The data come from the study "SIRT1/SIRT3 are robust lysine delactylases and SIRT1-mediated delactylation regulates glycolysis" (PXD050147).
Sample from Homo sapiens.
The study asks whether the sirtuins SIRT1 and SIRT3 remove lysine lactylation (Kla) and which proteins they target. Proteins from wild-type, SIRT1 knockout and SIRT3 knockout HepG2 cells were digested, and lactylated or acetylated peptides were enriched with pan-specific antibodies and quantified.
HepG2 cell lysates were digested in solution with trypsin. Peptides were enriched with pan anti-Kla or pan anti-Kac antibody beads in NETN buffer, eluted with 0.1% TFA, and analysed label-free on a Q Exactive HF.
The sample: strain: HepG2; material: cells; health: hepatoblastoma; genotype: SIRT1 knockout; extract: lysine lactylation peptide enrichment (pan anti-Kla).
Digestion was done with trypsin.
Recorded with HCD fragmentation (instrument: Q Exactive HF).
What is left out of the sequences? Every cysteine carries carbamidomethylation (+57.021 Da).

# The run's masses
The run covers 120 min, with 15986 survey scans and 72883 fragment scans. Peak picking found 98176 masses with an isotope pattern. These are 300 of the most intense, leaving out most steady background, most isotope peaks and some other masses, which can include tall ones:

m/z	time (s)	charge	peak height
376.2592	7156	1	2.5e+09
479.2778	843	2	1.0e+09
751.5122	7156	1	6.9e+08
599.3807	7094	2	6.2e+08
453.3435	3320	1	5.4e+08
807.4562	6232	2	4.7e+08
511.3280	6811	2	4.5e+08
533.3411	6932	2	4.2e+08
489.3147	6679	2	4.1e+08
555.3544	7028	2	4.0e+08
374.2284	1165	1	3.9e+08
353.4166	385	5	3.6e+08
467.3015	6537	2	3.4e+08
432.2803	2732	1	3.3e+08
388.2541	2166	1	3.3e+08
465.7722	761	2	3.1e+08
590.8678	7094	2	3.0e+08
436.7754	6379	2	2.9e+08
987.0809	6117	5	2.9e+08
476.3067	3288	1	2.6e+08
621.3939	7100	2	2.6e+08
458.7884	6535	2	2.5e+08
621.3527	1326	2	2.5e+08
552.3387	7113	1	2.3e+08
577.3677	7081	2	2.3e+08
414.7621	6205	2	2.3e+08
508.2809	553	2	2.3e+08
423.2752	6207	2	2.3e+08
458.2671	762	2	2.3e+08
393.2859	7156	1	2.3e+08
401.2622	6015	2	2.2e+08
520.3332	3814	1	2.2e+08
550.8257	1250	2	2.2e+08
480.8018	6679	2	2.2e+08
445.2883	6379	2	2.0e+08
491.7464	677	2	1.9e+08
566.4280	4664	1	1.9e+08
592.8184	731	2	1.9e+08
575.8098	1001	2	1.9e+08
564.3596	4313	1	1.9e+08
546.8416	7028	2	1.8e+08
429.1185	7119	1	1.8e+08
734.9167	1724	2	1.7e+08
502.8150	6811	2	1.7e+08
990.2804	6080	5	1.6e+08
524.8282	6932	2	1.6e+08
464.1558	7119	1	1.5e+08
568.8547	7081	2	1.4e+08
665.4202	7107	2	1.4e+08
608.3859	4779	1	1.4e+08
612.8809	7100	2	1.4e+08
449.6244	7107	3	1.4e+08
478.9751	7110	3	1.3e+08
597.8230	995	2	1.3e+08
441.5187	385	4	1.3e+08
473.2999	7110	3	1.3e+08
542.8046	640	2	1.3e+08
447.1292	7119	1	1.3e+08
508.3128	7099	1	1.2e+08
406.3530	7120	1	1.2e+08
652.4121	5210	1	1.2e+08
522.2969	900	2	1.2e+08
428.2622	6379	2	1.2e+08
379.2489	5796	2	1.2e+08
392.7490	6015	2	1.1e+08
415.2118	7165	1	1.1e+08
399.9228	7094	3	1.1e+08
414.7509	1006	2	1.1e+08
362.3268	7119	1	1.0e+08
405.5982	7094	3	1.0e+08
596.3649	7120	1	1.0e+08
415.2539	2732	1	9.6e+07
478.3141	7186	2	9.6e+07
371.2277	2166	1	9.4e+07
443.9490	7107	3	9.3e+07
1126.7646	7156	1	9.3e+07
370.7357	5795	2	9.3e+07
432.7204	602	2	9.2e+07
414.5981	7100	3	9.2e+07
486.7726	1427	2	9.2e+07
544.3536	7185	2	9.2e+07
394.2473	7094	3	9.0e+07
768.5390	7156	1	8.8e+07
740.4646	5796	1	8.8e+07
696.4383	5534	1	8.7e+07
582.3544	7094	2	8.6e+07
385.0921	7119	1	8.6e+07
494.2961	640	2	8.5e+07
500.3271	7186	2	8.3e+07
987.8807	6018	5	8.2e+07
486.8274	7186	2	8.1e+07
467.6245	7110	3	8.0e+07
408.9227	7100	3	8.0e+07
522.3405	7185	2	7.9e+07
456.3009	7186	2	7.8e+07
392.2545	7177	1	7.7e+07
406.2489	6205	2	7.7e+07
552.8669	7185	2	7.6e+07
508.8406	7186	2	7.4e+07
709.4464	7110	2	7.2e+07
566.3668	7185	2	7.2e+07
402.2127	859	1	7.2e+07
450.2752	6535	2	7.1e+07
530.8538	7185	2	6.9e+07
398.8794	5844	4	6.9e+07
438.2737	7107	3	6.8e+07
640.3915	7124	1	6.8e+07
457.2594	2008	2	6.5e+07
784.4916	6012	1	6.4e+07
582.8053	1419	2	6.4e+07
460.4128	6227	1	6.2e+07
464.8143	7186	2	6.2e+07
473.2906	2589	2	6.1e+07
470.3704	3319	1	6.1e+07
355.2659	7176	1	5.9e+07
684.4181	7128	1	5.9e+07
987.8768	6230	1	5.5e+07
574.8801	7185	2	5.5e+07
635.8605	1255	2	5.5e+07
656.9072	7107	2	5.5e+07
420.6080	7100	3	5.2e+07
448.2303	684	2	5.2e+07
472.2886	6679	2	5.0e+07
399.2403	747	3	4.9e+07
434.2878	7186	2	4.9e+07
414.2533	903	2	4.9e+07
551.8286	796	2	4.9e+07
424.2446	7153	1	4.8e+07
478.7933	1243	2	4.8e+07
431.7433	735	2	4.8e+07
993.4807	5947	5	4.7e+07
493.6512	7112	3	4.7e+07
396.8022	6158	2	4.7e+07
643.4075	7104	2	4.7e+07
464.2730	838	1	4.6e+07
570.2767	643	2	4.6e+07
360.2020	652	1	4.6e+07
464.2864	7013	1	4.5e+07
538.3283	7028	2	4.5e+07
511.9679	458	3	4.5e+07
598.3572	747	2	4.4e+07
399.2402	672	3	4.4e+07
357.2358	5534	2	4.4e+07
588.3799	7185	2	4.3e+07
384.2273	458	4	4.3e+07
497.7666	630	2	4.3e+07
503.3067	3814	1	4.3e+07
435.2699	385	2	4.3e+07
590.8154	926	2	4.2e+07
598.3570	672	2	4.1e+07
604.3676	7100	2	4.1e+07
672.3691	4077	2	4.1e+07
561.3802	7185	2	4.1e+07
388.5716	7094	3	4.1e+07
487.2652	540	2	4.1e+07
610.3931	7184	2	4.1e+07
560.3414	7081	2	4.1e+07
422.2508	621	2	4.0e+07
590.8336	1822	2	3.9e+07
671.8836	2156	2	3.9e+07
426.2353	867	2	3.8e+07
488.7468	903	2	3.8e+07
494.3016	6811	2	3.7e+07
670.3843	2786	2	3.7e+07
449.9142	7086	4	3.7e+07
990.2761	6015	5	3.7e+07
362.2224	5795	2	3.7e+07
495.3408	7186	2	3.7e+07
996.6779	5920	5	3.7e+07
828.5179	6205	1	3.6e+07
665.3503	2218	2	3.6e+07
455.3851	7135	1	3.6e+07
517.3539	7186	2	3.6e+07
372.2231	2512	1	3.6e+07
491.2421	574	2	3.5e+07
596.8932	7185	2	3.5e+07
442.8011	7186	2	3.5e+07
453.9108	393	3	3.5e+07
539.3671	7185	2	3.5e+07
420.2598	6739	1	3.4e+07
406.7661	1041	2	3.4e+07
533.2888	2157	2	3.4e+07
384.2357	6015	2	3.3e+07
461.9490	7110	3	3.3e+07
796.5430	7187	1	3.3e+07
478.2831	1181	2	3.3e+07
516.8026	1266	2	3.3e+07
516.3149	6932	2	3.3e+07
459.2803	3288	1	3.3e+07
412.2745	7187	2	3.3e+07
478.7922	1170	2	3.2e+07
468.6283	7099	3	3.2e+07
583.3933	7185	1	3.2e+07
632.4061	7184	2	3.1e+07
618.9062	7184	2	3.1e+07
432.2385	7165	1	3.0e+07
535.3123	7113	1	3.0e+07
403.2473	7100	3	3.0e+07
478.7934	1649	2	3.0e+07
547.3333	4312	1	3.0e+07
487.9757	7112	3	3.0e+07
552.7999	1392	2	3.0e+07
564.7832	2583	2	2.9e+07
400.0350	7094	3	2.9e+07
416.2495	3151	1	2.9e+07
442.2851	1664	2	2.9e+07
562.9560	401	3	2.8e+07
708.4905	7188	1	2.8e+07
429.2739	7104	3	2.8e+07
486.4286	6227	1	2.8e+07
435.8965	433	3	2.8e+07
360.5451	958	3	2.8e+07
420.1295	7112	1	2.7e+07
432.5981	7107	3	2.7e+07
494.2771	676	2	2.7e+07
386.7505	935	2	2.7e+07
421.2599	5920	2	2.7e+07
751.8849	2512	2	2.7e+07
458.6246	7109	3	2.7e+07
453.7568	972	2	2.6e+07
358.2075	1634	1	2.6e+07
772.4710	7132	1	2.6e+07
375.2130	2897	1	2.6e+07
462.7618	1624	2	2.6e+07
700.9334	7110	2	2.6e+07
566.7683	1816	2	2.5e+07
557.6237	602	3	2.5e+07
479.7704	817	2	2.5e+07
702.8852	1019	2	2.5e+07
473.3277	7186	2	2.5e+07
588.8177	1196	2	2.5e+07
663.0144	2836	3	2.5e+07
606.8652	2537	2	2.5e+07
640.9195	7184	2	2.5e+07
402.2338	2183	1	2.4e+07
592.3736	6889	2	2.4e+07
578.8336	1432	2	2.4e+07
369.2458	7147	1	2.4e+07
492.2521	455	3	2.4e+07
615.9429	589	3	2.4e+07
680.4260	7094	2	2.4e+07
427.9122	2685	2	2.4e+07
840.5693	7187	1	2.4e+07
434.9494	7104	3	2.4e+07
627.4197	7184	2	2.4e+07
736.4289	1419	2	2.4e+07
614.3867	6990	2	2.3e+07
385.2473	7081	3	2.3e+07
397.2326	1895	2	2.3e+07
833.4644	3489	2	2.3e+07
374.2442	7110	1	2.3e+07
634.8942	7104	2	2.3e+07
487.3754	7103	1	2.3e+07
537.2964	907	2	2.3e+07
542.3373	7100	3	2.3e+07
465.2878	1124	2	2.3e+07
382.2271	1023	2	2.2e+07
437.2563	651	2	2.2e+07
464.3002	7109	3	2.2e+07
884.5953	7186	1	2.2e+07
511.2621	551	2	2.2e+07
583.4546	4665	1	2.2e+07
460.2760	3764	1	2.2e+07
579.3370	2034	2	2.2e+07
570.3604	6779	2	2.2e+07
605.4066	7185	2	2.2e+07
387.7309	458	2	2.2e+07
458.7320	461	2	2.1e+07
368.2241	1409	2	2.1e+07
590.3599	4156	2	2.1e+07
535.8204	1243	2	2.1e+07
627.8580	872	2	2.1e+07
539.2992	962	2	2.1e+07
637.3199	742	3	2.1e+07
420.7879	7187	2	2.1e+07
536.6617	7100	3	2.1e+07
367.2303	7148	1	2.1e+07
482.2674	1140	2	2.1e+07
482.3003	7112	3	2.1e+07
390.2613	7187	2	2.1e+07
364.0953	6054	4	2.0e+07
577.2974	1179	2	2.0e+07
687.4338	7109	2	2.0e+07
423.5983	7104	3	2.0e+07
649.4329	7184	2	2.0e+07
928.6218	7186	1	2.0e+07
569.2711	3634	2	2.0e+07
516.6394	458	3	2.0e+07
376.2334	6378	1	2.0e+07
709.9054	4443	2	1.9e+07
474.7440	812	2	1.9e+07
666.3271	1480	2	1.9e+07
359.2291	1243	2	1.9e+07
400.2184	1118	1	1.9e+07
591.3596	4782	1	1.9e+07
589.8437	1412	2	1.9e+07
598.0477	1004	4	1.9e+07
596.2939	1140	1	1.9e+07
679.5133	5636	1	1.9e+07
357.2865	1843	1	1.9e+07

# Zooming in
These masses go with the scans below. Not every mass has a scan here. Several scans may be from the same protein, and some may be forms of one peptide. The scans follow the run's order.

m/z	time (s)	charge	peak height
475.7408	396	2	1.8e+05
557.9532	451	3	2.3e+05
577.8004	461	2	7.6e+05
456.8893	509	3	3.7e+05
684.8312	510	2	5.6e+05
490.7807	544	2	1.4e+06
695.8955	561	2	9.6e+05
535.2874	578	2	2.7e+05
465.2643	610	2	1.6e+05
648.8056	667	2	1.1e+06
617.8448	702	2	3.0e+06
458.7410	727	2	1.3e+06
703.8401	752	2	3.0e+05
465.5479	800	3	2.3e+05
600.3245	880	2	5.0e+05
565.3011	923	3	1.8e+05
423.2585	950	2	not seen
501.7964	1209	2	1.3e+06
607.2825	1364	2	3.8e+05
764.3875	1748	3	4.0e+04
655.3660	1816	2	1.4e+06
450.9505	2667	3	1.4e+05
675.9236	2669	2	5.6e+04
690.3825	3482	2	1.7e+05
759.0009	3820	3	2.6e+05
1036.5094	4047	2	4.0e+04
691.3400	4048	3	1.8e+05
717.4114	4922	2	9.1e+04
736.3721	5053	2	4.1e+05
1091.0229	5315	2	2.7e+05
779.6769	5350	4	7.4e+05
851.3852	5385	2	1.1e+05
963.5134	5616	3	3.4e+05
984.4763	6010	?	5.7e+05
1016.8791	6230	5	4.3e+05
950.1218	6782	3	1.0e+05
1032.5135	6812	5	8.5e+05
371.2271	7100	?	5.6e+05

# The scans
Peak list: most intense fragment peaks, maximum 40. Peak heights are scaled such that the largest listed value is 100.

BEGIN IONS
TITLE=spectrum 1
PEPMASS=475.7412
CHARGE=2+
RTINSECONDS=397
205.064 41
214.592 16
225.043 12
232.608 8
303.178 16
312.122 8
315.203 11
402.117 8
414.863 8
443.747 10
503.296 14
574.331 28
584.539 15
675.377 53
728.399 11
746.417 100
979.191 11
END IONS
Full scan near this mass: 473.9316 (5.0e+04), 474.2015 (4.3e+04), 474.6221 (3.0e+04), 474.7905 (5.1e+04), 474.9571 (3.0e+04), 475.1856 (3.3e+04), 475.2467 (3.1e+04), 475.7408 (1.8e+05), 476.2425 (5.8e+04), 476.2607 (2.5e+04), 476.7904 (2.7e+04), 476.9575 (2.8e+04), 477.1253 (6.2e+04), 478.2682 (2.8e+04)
Assignments: 746.417: y6, 675.377: y5, 205.064: b2, 574.331: y4, 303.178: y2, 503.296: y3, 728.399: y6-H2O
Peptide: GM(ox)ATAK(lac)QR, very likely
Protein: Lysine-specific demethylase PHF2 (PHF2, O75151) (or a close relative)

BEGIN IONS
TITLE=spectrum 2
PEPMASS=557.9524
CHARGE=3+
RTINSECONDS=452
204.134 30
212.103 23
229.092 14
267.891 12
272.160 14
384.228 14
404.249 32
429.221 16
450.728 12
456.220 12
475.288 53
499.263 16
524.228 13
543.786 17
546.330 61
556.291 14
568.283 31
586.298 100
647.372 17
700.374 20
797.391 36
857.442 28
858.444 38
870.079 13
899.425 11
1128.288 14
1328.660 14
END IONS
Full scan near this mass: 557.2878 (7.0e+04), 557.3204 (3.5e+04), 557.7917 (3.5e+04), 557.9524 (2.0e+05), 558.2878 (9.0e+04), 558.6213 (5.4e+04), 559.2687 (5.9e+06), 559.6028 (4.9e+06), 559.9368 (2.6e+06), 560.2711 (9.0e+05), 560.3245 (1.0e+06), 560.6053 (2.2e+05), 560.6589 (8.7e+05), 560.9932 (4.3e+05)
Assignments: 586.298: b6, 546.330: y5, 475.288: y4, 858.444: y8-NH3, 797.391: b8, 404.249: y3, 568.283: b6-H2O, 204.134: y2, 857.442: y8-H2O, 212.103: PN internal, 647.372: y6, 543.786: y10 2+, 429.221: y8-H2O 2+, 499.263: b5, 229.092: NN internal, 272.160: AK(lac) internal, 456.220: b9 2+
Peptide: RPSASSPNNNTAAK(lac)GK, very likely
Protein: Lysine-specific demethylase PHF2 (PHF2, O75151)

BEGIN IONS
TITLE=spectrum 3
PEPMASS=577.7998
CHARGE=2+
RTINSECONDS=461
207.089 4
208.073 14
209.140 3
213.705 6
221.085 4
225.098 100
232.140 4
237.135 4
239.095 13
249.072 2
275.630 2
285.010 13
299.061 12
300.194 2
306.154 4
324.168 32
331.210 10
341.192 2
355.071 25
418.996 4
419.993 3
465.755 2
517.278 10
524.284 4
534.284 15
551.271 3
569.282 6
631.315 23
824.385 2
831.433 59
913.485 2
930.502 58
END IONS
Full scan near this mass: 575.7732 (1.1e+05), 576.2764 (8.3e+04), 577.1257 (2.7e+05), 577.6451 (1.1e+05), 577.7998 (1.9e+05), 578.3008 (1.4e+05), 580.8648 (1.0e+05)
Assignments: 225.098: b2, 831.433: y7, 930.502: y8, 324.168: b3, 631.315: y6, 534.284: y9 2+, 517.278: y5, 331.210: y3, 569.282: precursor-NH3 2+, 306.154: b3-H2O, 207.089: b2-H2O, 524.284: b4, 237.135: HV internal, 232.140: y2, 209.140: HV-CO internal, 465.755: y8 2+, 300.194: VK(lac) internal, 824.385: b7
Peptide: SHVK(lac)NGEVGR, likely
Protein: Serine/arginine repetitive matrix protein 1 (SRRM1, Q8IYB3), if the peptide is right

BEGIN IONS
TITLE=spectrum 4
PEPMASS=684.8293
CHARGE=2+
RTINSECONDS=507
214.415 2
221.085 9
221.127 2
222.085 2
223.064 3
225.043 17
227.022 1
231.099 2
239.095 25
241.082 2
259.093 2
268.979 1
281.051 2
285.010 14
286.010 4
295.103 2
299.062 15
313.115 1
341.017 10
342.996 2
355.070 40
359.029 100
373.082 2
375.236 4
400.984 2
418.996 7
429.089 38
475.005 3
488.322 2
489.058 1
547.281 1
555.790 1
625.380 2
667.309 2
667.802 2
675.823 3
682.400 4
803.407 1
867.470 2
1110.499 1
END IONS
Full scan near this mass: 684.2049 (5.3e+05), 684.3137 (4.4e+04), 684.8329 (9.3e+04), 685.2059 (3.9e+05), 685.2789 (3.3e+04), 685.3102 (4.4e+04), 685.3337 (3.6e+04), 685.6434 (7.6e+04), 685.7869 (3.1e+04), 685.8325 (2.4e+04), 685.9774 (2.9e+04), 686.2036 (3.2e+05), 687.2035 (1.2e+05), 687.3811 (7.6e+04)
Assignments: 682.400: y5, 375.236: y2, 675.823: precursor-H2O 2+, 488.322: y3, 241.082: b2-H2O, 625.380: y4, 259.093: b2, 231.099: a2, 555.790: y9 2+
Peptide: EEENGQGHLK(lac)R, long shot
Protein: Phosphorylated adapter RNA export protein (PHAX, Q9H814), if the peptide is right

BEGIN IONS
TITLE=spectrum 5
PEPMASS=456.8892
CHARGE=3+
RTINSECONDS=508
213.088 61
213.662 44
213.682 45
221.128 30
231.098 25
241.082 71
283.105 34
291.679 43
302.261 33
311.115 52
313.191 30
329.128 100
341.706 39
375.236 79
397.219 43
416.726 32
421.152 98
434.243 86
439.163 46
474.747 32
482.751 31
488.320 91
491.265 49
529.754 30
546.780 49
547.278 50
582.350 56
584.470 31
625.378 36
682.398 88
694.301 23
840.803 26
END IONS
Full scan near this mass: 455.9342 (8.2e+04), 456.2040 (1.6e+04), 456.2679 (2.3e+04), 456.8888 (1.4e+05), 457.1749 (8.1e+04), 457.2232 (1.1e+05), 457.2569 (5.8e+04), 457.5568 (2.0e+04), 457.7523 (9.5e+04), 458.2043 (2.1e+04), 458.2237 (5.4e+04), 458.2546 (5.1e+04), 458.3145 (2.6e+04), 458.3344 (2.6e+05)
Assignments: 488.320: y3, 682.398: y5, 434.243: y7 2+, 375.236: y2, 241.082: b2-H2O, 547.278: y9-NH3 2+, 491.265: y8 2+, 546.780: y9-H2O 2+, 397.219: y6-NH3 2+, 341.706: y5 2+, 625.378: y4, 482.751: y8-NH3 2+, 313.191: y4 2+, 231.098: a2
Peptide: EEENGQGHLK(lac)R, likely
Protein: Phosphorylated adapter RNA export protein (PHAX, Q9H814), if the peptide is right

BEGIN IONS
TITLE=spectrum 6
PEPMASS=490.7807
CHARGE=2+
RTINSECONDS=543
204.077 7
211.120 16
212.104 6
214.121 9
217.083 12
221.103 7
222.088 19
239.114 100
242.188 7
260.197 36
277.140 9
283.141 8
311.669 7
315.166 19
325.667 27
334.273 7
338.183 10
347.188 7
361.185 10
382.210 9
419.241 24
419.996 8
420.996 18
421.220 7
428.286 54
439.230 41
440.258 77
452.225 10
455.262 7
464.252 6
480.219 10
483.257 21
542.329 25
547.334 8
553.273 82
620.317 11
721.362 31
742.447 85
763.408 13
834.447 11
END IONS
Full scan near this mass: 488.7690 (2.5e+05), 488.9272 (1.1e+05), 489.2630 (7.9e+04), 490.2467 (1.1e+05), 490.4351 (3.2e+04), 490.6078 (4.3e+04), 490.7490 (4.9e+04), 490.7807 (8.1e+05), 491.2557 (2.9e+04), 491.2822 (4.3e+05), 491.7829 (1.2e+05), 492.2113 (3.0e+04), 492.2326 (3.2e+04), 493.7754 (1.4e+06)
Assignments: 239.114: b2, 742.447: y6, 553.273: b4, 440.258: y7 2+, 428.286: y4, 439.230: b3, 260.197: y2, 721.362: b6, 325.667: b5 2+, 542.329: y5, 483.257: K(lac)NPA internal, 315.166: K(lac)N internal, 211.120: a2, 834.447: b7, 452.225: HK(lac)N internal, 361.185: b6 2+, 338.183: HK(lac) internal, 277.140: b4 2+, 283.141: NPA internal, 421.220: b3-H2O, 242.188: y2-H2O, 221.103: b2-H2O, 212.104: NP internal
Peptide: THK(lac)NPALK, likely
Protein: Adenylyl cyclase-associated protein 1 (CAP1, Q01518), if the peptide is right

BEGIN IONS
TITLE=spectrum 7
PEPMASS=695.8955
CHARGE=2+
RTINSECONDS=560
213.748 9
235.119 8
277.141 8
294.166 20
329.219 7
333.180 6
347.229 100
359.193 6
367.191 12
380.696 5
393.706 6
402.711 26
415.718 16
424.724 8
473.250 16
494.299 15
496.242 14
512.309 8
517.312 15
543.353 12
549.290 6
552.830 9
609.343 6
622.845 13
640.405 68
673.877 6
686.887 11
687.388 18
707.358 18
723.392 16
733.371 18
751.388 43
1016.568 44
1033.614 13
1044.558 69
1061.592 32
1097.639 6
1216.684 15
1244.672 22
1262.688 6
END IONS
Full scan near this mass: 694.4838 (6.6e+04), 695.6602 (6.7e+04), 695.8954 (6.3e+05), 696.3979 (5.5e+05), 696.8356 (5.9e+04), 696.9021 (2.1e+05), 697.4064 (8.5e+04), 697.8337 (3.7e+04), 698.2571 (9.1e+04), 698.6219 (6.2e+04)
Assignments: 347.229: y2, 1044.558: b10, 640.405: y5, 1016.568: a10, 751.388: b7, 1244.672: b11, 294.166: b2, 733.371: b7-H2O, 687.388: precursor-NH3 2+, 473.250: b9 2+, 723.392: a7, 415.718: b8-H2O 2+, 494.299: PPVK(lac) internal, 1216.684: y11-H2O, 622.845: b11 2+, 367.191: b7-H2O 2+, 543.353: y4, 686.887: precursor-H2O 2+, 424.724: b8 2+, 235.119: HP internal, 277.141: b2-NH3, 329.219: y2-H2O, 1097.639: y10, 549.290: b5
Peptide: RHPTGTTPPVK(lac)K, likely
Protein: Paired amphipathic helix protein Sin3a (SIN3A, Q96ST3), if the peptide is right

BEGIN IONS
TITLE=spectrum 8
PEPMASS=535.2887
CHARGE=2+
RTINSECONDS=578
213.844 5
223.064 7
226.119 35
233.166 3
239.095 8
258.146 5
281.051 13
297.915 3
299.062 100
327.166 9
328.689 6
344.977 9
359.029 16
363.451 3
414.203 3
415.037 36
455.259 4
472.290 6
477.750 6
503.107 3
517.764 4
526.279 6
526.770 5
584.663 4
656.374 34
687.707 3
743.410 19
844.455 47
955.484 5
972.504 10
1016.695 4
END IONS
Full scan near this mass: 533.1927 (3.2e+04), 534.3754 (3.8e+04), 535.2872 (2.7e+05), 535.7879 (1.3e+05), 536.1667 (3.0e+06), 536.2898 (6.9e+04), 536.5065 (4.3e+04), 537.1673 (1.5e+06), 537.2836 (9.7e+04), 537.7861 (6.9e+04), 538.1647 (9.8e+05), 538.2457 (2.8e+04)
Assignments: 844.455: y7, 226.119: b2, 656.374: y5, 743.410: y6, 972.504: y8, 327.166: b3, 477.750: y8-H2O 2+, 526.279: precursor-H2O 2+, 328.689: y5 2+, 472.290: y3, 526.770: precursor-NH3 2+, 955.484: y8-NH3, 455.259: y3-NH3, 414.203: b4
Peptide: PQTSPSPK(lac)R, very likely
Protein: Adenylyl cyclase-associated protein 1 (CAP1, Q01518)

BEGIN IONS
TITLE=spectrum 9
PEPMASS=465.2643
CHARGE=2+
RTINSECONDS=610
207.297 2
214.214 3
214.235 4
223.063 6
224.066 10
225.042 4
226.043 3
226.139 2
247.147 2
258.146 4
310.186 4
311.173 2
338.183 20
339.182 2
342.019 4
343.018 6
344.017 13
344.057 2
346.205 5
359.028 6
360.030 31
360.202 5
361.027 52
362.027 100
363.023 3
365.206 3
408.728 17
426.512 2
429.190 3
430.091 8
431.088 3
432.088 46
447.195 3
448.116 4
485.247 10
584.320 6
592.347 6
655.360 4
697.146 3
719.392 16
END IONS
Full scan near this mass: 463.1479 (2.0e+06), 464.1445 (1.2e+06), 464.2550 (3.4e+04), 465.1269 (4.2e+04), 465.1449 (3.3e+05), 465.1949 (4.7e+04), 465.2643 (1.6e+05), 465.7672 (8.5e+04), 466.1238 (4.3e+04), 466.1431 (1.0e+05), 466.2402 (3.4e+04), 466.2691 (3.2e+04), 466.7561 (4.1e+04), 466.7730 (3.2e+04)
Assignments: 338.183: b2, 485.247: b3, 592.347: y5, 584.320: b4, 346.205: y3, 655.360: b5, 310.186: a2, 258.146: y2-NH3, 365.206: y6 2+
Peptide: K(lac)HFVAQK, toss-up
Protein: Phosphatidylinositol 5-phosphate 4-kinase type-2 alpha (PIP4K2A, P48426), if the peptide is right

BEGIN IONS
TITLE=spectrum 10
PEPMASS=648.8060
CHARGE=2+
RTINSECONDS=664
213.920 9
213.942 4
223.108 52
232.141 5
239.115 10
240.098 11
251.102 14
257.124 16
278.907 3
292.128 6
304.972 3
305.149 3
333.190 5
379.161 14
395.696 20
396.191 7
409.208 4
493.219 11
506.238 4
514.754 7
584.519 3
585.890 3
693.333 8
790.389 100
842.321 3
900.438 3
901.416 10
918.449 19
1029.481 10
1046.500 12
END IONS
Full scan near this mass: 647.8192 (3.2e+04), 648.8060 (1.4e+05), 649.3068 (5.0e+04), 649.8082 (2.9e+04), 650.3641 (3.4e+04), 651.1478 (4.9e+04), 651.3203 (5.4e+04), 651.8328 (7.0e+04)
Assignments: 790.389: y6, 223.108: a2, 395.696: y6 2+, 918.449: y7, 257.124: QQ internal, 379.161: b3, 251.102: b2, 1046.500: y8, 493.219: y4, 1029.481: y8-NH3, 901.416: y7-NH3, 693.333: y5, 514.754: y8-H2O 2+, 292.128: YQ internal, 333.190: y3, 232.141: y2, 900.438: y7-H2O
Peptide: SYQQPK(lac)CTGR, likely
Protein: Paired amphipathic helix protein Sin3a (SIN3A, Q96ST3), if the peptide is right

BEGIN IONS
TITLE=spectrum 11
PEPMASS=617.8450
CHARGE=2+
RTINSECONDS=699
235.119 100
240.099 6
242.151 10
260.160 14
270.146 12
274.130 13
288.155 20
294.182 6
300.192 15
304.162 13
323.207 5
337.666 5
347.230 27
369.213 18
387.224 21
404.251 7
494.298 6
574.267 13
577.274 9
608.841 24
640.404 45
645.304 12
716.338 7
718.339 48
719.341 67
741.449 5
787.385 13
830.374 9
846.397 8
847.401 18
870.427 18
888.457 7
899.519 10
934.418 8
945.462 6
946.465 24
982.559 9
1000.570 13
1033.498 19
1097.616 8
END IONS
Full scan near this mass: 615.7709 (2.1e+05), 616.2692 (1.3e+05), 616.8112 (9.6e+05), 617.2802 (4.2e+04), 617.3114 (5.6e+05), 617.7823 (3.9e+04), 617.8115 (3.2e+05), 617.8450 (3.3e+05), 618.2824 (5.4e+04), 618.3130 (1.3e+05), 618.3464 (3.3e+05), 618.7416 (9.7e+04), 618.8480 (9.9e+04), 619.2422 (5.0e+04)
Assignments: 235.119: b2, 640.404: y5, 347.230: y2, 608.841: precursor-H2O 2+, 1000.570: y9, 899.519: y8, 577.274: b6-H2O, 982.559: y9-H2O, 1097.616: y10, 888.457: b9, 494.298: PPVK(lac) internal, 294.182: PPV internal, 337.666: b7-H2O 2+, 741.449: y6
Peptide: HPTGTTPPVK(lac)K, likely
Protein: Paired amphipathic helix protein Sin3a (SIN3A, Q96ST3), if the peptide is right

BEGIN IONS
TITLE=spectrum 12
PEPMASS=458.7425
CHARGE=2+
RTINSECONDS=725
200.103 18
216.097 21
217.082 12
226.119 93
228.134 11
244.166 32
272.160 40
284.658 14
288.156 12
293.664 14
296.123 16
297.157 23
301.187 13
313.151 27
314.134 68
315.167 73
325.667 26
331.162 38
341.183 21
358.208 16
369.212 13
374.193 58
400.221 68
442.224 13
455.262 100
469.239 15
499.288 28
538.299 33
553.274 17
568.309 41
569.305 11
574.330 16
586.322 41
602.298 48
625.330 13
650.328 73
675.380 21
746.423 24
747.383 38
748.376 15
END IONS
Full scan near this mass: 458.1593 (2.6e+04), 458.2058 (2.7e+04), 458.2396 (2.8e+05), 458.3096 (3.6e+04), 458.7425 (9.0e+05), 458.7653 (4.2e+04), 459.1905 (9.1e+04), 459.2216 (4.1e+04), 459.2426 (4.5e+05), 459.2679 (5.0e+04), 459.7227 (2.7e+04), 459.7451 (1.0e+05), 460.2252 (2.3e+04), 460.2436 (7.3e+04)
Assignments: 315.167: QVS internal, 400.221: b3, 314.134: y3-NH3, 568.309: b5-H2O, 586.322: b5, 272.160: b2, 331.162: y3, 244.166: a2, 499.288: b4, 313.151: y3-H2O, 297.157: QVS-H2O internal, 216.097: y2-H2O, 284.658: b5-H2O 2+, 293.664: b5 2+, 217.082: y2-NH3
Peptide: K(lac)AQVSPQS, likely
Protein: Serine/arginine repetitive matrix protein 1 (SRRM1, Q8IYB3), if the peptide is right

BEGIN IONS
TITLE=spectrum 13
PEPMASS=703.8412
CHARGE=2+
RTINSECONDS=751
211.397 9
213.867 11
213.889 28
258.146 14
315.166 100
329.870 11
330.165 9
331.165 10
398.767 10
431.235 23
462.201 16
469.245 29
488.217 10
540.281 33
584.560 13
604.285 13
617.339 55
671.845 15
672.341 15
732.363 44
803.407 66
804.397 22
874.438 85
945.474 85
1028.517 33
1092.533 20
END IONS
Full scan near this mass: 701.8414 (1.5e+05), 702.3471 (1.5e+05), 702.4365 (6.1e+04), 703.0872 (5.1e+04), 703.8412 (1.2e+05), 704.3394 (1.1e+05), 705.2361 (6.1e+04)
Assignments: 315.166: b3, 874.438: y8, 945.474: y9, 803.407: y7, 617.339: y5, 732.363: y6, 540.281: b6-CH4SO, 1028.517: y10-CH4SO, 431.235: y3, 462.201: b4, 258.146: GK(lac) internal
Peptide: GGK(lac)M(ox)AAADSVQQR, likely
Protein: Serine/arginine repetitive matrix protein 1 (SRRM1, Q8IYB3), if the peptide is right

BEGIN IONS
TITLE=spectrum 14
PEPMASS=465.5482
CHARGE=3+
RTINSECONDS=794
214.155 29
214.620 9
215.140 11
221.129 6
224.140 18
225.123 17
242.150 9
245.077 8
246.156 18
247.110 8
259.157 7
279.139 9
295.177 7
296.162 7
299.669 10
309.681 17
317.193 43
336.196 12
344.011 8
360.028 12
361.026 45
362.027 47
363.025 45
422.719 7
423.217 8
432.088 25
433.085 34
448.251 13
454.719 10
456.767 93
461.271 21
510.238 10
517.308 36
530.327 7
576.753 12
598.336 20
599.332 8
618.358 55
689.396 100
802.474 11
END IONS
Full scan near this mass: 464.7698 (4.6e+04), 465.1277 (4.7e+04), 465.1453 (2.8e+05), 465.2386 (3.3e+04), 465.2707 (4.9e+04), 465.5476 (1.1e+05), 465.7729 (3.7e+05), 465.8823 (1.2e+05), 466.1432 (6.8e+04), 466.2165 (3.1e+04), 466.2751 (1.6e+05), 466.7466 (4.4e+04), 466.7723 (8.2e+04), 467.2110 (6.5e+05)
Assignments: 461.271: y4, 598.336: y5, 225.123: b2-H2O, 576.753: y9 2+, 215.140: a2, 454.719: y7 2+, 510.238: y8-H2O 2+, 299.669: y5 2+, 422.719: y7-CH4SO 2+
Peptide: ELDEYM(ox)HGGK(lac)K, long shot
Protein: Phosphorylated adapter RNA export protein (PHAX, Q9H814), if the peptide is right

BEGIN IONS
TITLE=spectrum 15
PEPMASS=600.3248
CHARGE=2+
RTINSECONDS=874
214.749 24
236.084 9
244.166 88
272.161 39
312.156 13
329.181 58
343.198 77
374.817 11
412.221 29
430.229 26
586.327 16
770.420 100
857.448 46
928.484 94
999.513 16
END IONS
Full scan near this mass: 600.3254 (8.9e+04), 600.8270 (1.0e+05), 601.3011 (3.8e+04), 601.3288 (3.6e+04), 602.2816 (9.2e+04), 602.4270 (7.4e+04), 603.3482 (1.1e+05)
Assignments: 770.420: y7, 928.484: y9, 244.166: a2, 343.198: b3, 857.448: y8, 272.161: b2, 412.221: b4-H2O, 430.229: b4, 586.327: y5, 999.513: y10
Peptide: K(lac)AASPSPQSVR, likely
Protein: Serine/arginine repetitive matrix protein 1 (SRRM1, Q8IYB3), if the peptide is right

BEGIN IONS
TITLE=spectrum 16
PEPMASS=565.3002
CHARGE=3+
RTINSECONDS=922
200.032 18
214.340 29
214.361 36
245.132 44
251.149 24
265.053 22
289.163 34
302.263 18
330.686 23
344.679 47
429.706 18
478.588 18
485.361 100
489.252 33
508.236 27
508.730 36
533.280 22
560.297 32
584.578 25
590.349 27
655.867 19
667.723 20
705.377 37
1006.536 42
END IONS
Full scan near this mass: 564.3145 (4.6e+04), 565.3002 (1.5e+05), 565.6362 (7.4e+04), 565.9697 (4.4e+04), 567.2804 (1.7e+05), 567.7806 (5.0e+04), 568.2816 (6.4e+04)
Assignments: 344.679: b6 2+, 245.132: b4 2+, 1006.536: y9, 705.377: y6, 489.252: b4, 560.297: b5, 590.349: y5, 251.149: b2
Peptide: HLTHAQSTLDAK(lac)ATK, long shot
Protein: 3-beta-hydroxysteroid-Delta(8),Delta(7)-isomerase (EBP, Q15125), if the peptide is right

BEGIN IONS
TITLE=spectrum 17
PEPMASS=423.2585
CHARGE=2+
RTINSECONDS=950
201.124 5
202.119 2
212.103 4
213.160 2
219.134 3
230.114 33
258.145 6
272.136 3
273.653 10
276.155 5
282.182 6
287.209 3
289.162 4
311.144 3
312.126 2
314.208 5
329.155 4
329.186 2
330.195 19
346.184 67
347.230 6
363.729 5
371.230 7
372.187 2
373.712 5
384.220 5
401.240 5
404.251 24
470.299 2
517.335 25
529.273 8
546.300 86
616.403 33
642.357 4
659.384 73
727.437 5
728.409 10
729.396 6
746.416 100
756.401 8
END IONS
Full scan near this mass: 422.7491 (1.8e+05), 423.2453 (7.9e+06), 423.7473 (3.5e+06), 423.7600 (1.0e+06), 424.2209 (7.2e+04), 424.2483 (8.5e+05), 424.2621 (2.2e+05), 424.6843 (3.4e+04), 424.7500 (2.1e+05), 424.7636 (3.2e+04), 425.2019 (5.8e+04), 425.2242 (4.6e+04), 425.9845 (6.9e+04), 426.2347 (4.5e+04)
Assignments: 616.403: y5, 230.114: b2, 517.335: y4, 404.251: y3, 371.230: LGK(lac) internal, 347.230: y2, 727.437: y6-NH3, 212.103: b2-H2O, 329.186: b3, 470.299: VLGK(lac) internal, 202.119: a2
Peptide: TQVLGK(lac)K, toss-up; else TQVLGKK(lac), long shot
These differ only in where the modification sits.
Protein: Phosphorylated adapter RNA export protein (PHAX, Q9H814), if the peptide is right

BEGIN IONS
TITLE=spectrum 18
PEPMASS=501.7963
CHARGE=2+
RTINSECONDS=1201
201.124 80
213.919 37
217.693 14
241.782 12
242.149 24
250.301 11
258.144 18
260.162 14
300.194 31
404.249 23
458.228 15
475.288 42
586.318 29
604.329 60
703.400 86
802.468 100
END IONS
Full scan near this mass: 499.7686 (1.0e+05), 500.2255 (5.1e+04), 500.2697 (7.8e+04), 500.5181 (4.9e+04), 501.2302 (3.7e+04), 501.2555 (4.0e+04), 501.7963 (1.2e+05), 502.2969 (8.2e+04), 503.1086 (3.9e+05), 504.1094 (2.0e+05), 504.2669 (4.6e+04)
Assignments: 802.468: y7, 703.400: y6, 201.124: b2, 604.329: y5, 475.288: y4, 300.194: b3, 586.318: y5-H2O, 404.249: y3, 258.144: GK(lac) internal, 458.228: EAGK(lac) internal
Peptide: TVVVEAGK(lac)K, very likely; else TVVVEAGKK(lac), long shot
These differ only in where the modification sits.
Protein: TOX high mobility group box family member 4 (TOX4, O94842)

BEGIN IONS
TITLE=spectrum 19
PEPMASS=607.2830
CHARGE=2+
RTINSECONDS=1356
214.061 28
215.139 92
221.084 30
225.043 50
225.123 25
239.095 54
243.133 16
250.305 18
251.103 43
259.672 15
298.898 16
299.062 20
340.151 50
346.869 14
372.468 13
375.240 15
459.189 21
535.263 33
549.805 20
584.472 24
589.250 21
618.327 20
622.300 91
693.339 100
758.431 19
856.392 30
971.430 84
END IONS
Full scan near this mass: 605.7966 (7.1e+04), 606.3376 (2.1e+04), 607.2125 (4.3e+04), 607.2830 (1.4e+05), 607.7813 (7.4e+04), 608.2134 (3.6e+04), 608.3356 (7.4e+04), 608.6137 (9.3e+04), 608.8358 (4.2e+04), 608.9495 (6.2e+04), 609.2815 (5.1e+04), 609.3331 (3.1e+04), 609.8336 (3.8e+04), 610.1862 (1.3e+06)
Assignments: 693.339: y5, 215.139: a2, 622.300: y4, 971.430: y7, 340.151: b3-H2O, 535.263: y3, 856.392: y6, 225.123: b2-H2O, 243.133: b2, 375.240: y2
Peptide: EIDYASCK(lac)R, very likely
Protein: Paired amphipathic helix protein Sin3a (SIN3A, Q96ST3) (or a close relative)

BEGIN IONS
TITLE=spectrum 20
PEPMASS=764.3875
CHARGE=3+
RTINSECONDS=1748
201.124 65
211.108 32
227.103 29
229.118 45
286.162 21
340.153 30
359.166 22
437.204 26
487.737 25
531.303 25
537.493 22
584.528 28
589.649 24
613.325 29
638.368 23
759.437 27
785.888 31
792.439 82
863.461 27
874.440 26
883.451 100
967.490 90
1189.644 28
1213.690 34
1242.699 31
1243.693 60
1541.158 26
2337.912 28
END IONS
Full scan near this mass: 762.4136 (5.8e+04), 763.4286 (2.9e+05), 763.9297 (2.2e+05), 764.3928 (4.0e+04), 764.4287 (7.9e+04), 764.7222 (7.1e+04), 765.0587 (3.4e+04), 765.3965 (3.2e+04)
Assignments: 883.451: y18 2+, 967.490: y20 2+, 792.439: y7, 201.124: a2, 229.118: b2, 211.108: b2-H2O, 340.153: b3-H2O, 227.103: EP internal, 1189.644: y12, 863.461: y8, 874.440: y18-H2O 2+, 437.204: b4-H2O, 638.368: y5
Peptide: EVEPAPVGGEHPSAAAPGPGK(lac)HK, toss-up
Protein: Pseudouridylate synthase RPUSD2 (RPUSD2, Q8IZ73), if the peptide is right

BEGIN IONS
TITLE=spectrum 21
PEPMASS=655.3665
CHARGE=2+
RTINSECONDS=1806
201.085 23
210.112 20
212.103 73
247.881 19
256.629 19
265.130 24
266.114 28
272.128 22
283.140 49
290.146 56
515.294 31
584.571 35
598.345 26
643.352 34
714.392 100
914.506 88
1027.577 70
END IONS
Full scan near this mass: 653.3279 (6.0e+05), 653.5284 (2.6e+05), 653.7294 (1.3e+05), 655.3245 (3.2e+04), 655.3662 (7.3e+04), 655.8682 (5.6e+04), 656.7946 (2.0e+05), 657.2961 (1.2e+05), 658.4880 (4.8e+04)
Assignments: 714.392: y7, 914.506: y8, 212.103: b2, 283.140: b3, 643.352: y6, 515.294: y5, 266.114: b3-NH3, 598.345: y11 2+, 265.130: b3-H2O
Peptide: NPALK(lac)AQSGPVR, likely
Protein: Adenylyl cyclase-associated protein 1 (CAP1, Q01518), if the peptide is right

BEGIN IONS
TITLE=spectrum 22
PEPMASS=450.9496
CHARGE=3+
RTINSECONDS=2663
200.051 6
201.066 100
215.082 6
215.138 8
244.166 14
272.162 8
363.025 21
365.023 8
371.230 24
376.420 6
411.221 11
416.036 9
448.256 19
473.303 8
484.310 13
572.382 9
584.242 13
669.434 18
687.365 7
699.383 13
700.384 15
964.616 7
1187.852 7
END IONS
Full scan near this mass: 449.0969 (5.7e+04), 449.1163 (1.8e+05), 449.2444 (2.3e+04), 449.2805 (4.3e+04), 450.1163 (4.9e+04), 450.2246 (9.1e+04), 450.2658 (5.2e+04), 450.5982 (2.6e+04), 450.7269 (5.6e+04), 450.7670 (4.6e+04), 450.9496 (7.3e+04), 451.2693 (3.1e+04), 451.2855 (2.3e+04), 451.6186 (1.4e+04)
Assignments: 371.230: b3, 669.434: y6, 244.166: y2, 484.310: b4, 572.382: y5, 473.303: y4, 272.162: b2
Peptide: K(lac)AVLPTPVTKPK, very likely
Protein: Lysine-specific demethylase PHF2 (PHF2, O75151)

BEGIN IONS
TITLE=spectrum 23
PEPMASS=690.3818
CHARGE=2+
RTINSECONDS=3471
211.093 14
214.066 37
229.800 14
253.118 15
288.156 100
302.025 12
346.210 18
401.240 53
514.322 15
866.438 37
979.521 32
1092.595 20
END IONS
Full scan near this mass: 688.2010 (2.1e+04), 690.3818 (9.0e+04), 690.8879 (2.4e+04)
Assignments: 288.156: b2, 401.240: b3, 866.438: y8, 979.521: y9, 1092.595: y10, 346.210: y3, 514.322: b4
Peptide: SK(lac)LLFSNTAAQK, toss-up
Protein: Paired amphipathic helix protein Sin3a (SIN3A, Q96ST3), if the peptide is right

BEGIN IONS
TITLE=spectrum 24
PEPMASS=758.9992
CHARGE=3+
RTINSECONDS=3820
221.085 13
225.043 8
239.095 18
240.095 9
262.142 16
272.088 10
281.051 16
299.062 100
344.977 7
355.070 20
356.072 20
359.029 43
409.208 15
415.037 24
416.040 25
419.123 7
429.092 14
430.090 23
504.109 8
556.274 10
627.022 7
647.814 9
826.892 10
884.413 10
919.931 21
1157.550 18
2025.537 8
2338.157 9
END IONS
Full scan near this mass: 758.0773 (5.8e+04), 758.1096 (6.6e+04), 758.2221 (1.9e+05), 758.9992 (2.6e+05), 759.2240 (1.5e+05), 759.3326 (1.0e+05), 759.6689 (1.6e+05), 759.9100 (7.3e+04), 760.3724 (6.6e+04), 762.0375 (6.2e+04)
Assignments: 919.931: y17 2+, 1157.550: y11, 262.142: y2, 409.208: y3, 884.413: y16 2+, 826.892: y15 2+, 272.088: b3-H2O, 556.274: y4, 647.814: y12 2+, 419.123: b4-H2O
Peptide: DSSM(ox)ADASK(lac)HGGGTESLFFDK, toss-up
Protein: Paired amphipathic helix protein Sin3a (SIN3A, Q96ST3), if the peptide is right

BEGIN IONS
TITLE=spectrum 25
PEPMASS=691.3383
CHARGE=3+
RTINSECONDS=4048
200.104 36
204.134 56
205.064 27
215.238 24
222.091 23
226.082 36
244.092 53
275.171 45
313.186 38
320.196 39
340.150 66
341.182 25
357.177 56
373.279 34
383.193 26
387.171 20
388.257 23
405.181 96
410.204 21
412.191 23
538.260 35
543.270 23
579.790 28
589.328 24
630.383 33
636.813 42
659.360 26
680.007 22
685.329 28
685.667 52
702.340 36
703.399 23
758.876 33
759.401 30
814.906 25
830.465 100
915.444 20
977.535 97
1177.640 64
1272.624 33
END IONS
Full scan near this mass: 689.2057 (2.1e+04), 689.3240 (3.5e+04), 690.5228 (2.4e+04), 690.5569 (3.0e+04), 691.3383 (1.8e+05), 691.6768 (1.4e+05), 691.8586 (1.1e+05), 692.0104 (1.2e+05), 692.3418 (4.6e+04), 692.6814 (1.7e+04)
Assignments: 340.150: b3-NH3, 357.177: b3, 204.134: y2, 244.092: b2, 685.667: precursor-NH3 3+, 275.171: y3, 636.813: y12 2+, 313.186: LAQ internal, 226.082: b2-H2O, 200.104: AQ internal, 702.340: y13 2+, 538.260: b5-H2O, 758.876: y14 2+, 1272.624: y12, 579.790: y11 2+, 703.399: y6, 388.257: y4, 410.204: b4-H2O
Peptide: QDLAQLMNSSGSHK(lac)DLAGK, very likely
Protein: COP9 signalosome complex subunit 4 (COPS4, Q9BT78)

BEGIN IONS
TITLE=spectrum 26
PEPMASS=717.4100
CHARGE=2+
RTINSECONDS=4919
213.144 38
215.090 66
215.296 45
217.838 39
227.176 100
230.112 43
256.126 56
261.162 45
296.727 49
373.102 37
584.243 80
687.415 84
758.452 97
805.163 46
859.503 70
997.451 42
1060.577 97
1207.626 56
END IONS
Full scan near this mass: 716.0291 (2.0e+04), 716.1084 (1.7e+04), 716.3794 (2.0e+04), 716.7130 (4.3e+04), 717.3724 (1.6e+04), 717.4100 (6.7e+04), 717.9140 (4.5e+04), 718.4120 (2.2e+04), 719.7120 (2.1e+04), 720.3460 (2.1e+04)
Assignments: 227.176: b2, 1060.577: y9, 758.452: y6, 687.415: y5, 859.503: y7, 261.162: LF internal
Peptide: LLFSNTAAQK(lac)LR, toss-up
Protein: Paired amphipathic helix protein Sin3a (SIN3A, Q96ST3), if the peptide is right

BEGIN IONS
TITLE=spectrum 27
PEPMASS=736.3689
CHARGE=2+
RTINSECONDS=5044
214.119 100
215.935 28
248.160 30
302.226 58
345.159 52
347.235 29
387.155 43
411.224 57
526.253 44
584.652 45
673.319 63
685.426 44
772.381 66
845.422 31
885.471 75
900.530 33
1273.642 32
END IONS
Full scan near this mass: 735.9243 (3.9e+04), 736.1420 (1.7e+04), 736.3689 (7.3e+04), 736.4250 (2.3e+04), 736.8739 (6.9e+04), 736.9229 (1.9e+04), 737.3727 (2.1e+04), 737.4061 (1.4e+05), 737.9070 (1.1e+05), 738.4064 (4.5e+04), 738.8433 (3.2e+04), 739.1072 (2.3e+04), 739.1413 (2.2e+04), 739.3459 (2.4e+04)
Assignments: 885.471: y7, 772.381: y6, 673.319: y5, 411.224: y3, 526.253: y4, 1273.642: y11, 248.160: y2
Peptide: TPSSDVLVFDYTK, near certain
Protein: Histone-binding protein RBBP7 (RBBP7, Q16576) (or a close relative)

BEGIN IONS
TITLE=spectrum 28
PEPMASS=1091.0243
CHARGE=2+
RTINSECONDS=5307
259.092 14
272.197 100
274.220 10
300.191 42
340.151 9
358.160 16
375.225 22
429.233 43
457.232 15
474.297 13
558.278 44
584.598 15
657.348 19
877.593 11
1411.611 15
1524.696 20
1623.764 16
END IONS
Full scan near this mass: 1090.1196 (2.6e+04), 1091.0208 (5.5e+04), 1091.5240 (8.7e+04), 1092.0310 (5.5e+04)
Assignments: 272.197: a2, 558.278: b4, 429.233: b3, 300.191: b2, 375.225: y3, 1524.696: y12, 657.348: b5, 1623.764: y13, 358.160: VEE internal, 1411.611: y11, 457.232: VEEV internal, 259.092: EE internal, 474.297: y4, 340.151: VEE-H2O internal
Peptide: K(lac)VEEVLEEEEEEYVVEK, toss-up
Protein: Chromobox protein homolog 1 (CBX1, P83916), if the peptide is right

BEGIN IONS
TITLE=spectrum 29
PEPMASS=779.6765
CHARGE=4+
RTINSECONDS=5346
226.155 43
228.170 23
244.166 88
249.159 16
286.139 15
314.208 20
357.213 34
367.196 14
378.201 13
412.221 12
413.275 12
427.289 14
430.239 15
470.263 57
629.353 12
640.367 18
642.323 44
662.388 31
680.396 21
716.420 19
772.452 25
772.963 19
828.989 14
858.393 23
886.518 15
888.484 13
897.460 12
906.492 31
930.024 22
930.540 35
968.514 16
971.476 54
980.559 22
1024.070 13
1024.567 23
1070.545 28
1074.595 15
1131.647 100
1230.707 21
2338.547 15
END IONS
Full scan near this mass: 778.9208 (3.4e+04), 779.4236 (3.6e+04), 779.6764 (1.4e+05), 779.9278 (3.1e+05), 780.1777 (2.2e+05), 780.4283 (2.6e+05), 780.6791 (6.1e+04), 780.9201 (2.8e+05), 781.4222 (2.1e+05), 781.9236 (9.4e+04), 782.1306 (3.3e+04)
Assignments: 1131.647: y10, 244.166: y2, 470.263: y4, 226.155: y2-H2O, 357.213: b3, 906.492: y8, 662.388: y6-H2O, 772.452: y13 2+, 228.170: b2, 1024.567: y18 2+ iso1, 930.024: y16 2+, 980.559: y17 2+, 1230.707: y11, 680.396: y6, 314.208: LK(lac) internal, 640.367: b6, 968.514: b9, 886.518: y15 2+, 1074.595: y19 2+, 427.289: ILK(lac) internal, 828.989: y14 2+, 888.484: y8-H2O, 1024.070: y18 2+, 897.460: b8, 413.275: LK(lac)V internal, 412.221: PSVQ internal
Peptide: VKEPSVQEATSTSDILK(lac)VPKPEPIPEPK, likely
Protein: Serine/arginine repetitive matrix protein 1 (SRRM1, Q8IYB3), if the peptide is right

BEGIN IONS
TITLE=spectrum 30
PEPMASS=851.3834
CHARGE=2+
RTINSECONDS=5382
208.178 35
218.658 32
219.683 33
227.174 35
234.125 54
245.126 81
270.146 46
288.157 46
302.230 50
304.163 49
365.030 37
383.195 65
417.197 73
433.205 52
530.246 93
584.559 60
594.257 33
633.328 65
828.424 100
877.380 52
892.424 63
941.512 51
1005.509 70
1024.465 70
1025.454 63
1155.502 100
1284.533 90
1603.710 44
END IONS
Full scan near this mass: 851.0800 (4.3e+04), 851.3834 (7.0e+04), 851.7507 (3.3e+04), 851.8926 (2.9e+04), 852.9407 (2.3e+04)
Assignments: 1155.502: y9, 1284.533: y10, 1024.465: y8, 633.328: y5, 433.205: y3, 877.380: y7, 304.163: y2
Peptide: MASKEMFEDTVEER, very likely
Protein: Histone-binding protein RBBP7 (RBBP7, Q16576)

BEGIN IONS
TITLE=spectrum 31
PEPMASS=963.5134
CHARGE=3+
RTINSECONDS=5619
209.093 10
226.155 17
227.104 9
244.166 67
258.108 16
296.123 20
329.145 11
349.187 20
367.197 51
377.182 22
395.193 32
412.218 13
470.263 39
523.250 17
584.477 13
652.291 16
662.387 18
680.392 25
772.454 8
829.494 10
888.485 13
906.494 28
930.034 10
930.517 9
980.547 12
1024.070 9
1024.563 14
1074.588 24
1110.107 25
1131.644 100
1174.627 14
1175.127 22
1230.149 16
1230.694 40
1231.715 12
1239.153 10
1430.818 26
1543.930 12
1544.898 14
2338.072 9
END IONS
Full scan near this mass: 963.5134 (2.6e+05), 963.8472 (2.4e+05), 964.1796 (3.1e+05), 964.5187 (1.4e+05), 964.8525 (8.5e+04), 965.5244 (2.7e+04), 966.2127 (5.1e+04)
Assignments: 1131.644: y10, 244.166: y2, 1230.694: y11, 470.263: y4, 395.193: b4-H2O, 906.494: y8, 1430.818: y12, 1110.107: y20 2+, 680.392: y6, 1074.588: y19 2+, 1175.127: y21 2+ iso1, 296.123: b3-H2O, 662.387: y6-H2O, 523.250: b5-H2O, 226.155: y2-H2O, 258.108: QE internal, 1230.149: y22-NH3 2+, 652.291: b6-H2O, 1174.627: y21 2+, 1024.563: y18 2+ iso1, 412.218: PSVQ internal, 888.485: y8-H2O, 980.547: y17 2+, 1543.930: y13, 329.145: QEA internal, 930.034: y16 2+, 209.093: b2-H2O, 227.104: b2, 1024.070: y18 2+, 772.454: y13 2+
Peptide: EPSVQEATSTSDILK(lac)VPKPEPIPEPK, likely
Protein: Serine/arginine repetitive matrix protein 1 (SRRM1, Q8IYB3), if the peptide is right

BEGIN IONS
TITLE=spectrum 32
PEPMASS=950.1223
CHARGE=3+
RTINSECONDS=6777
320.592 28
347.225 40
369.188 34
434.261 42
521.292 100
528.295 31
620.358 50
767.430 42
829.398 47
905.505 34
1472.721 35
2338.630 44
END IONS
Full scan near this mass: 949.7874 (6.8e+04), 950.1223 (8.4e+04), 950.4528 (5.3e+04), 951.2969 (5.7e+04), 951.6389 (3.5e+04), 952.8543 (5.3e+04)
Assignments: 521.292: y4, 620.358: y5, 767.430: y6, 434.261: y3, 347.225: y2
Peptide: EVLNDTWVSFPSWSEDSTFVSSK(lac)K picked at isotope +1, long shot; else EVLNDTWVSFPSWSEDSTFVSSKK(lac) picked at isotope +1, long shot
These differ only in where the modification sits.
Protein: Paired amphipathic helix protein Sin3a (SIN3A, Q96ST3), if the peptide is right

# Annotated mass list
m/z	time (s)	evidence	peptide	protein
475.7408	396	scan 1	GM(ox)ATAK(lac)QR	PHF2 (or a close relative)
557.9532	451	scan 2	RPSASSPNNNTAAK(lac)GK	PHF2
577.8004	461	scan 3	SHVK(lac)NGEVGR (uncertain)	SRRM1, if the peptide is right
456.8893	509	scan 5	EEENGQGHLK(lac)R (uncertain)	PHAX, if the peptide is right
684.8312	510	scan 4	EEENGQGHLK(lac)R (only a guess)	PHAX, if the peptide is right
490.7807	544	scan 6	THK(lac)NPALK (uncertain)	CAP1, if the peptide is right
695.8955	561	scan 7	RHPTGTTPPVK(lac)K (uncertain)	SIN3A, if the peptide is right
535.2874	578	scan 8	PQTSPSPK(lac)R	CAP1
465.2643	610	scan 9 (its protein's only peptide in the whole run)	K(lac)HFVAQK (only a guess)	PIP4K2A, if the peptide is right (rests on one peptide)
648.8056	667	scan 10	SYQQPK(lac)CTGR (uncertain)	SIN3A, if the peptide is right
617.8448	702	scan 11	HPTGTTPPVK(lac)K (uncertain)	SIN3A, if the peptide is right
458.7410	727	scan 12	K(lac)AQVSPQS (uncertain)	SRRM1, if the peptide is right
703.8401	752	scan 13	GGK(lac)M(ox)AAADSVQQR (uncertain)	SRRM1, if the peptide is right
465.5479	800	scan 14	ELDEYM(ox)HGGK(lac)K (only a guess)	PHAX, if the peptide is right
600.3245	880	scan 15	K(lac)AASPSPQSVR (uncertain)	SRRM1, if the peptide is right
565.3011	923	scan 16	HLTHAQSTLDAK(lac)ATK (only a guess)	EBP, if the peptide is right
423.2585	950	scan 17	TQVLGK(lac)K (uncertain)	PHAX, if the peptide is right
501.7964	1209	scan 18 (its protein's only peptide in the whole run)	TVVVEAGK(lac)K (site uncertain)	TOX4 (rests on one peptide)
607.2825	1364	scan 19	EIDYASCK(lac)R	SIN3A (or a close relative)
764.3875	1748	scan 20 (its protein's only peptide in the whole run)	EVEPAPVGGEHPSAAAPGPGK(lac)HK (only a guess)	RPUSD2, if the peptide is right (rests on one peptide)
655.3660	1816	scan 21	NPALK(lac)AQSGPVR (uncertain)	CAP1, if the peptide is right
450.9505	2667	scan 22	K(lac)AVLPTPVTKPK	PHF2
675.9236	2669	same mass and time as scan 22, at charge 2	K(lac)AVLPTPVTKPK	PHF2
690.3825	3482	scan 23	SK(lac)LLFSNTAAQK (only a guess)	SIN3A, if the peptide is right
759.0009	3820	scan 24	DSSM(ox)ADASK(lac)HGGGTESLFFDK (only a guess)	SIN3A, if the peptide is right
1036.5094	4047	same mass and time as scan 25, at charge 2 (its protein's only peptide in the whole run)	QDLAQLMNSSGSHK(lac)DLAGK	COPS4 (rests on one peptide)
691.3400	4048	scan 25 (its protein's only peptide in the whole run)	QDLAQLMNSSGSHK(lac)DLAGK	COPS4 (rests on one peptide)
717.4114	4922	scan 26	LLFSNTAAQK(lac)LR (only a guess)	SIN3A, if the peptide is right
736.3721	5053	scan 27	TPSSDVLVFDYTK	RBBP7 (or a close relative)
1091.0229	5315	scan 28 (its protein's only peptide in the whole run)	K(lac)VEEVLEEEEEEYVVEK (only a guess)	CBX1, if the peptide is right (rests on one peptide)
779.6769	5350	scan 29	VKEPSVQEATSTSDILK(lac)VPKPEPIPEPK (uncertain)	SRRM1, if the peptide is right
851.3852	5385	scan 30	MASKEMFEDTVEER	RBBP7
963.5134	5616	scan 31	EPSVQEATSTSDILK(lac)VPKPEPIPEPK (uncertain)	SRRM1, if the peptide is right
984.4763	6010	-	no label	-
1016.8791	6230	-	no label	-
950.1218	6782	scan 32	EVLNDTWVSFPSWSEDSTFVSSK(lac)K picked at isotope +1 (only a guess)	SIN3A, if the peptide is right
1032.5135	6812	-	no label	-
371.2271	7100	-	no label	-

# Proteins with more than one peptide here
- Scans 1, 2 and 22: 3 peptides of Lysine-specific demethylase PHF2 (PHF2, O75151). These scans cover residues 711-722, 1054-1069 and 1074-1081 of its 1096 residues. 1 of the peptides could also come from a close relative.
- Scans 27 and 30: 2 peptides of Histone-binding protein RBBP7 (RBBP7, Q16576). These scans cover residues 1-14 and 143-155 of its 425 residues. 1 of the peptides could also come from a close relative.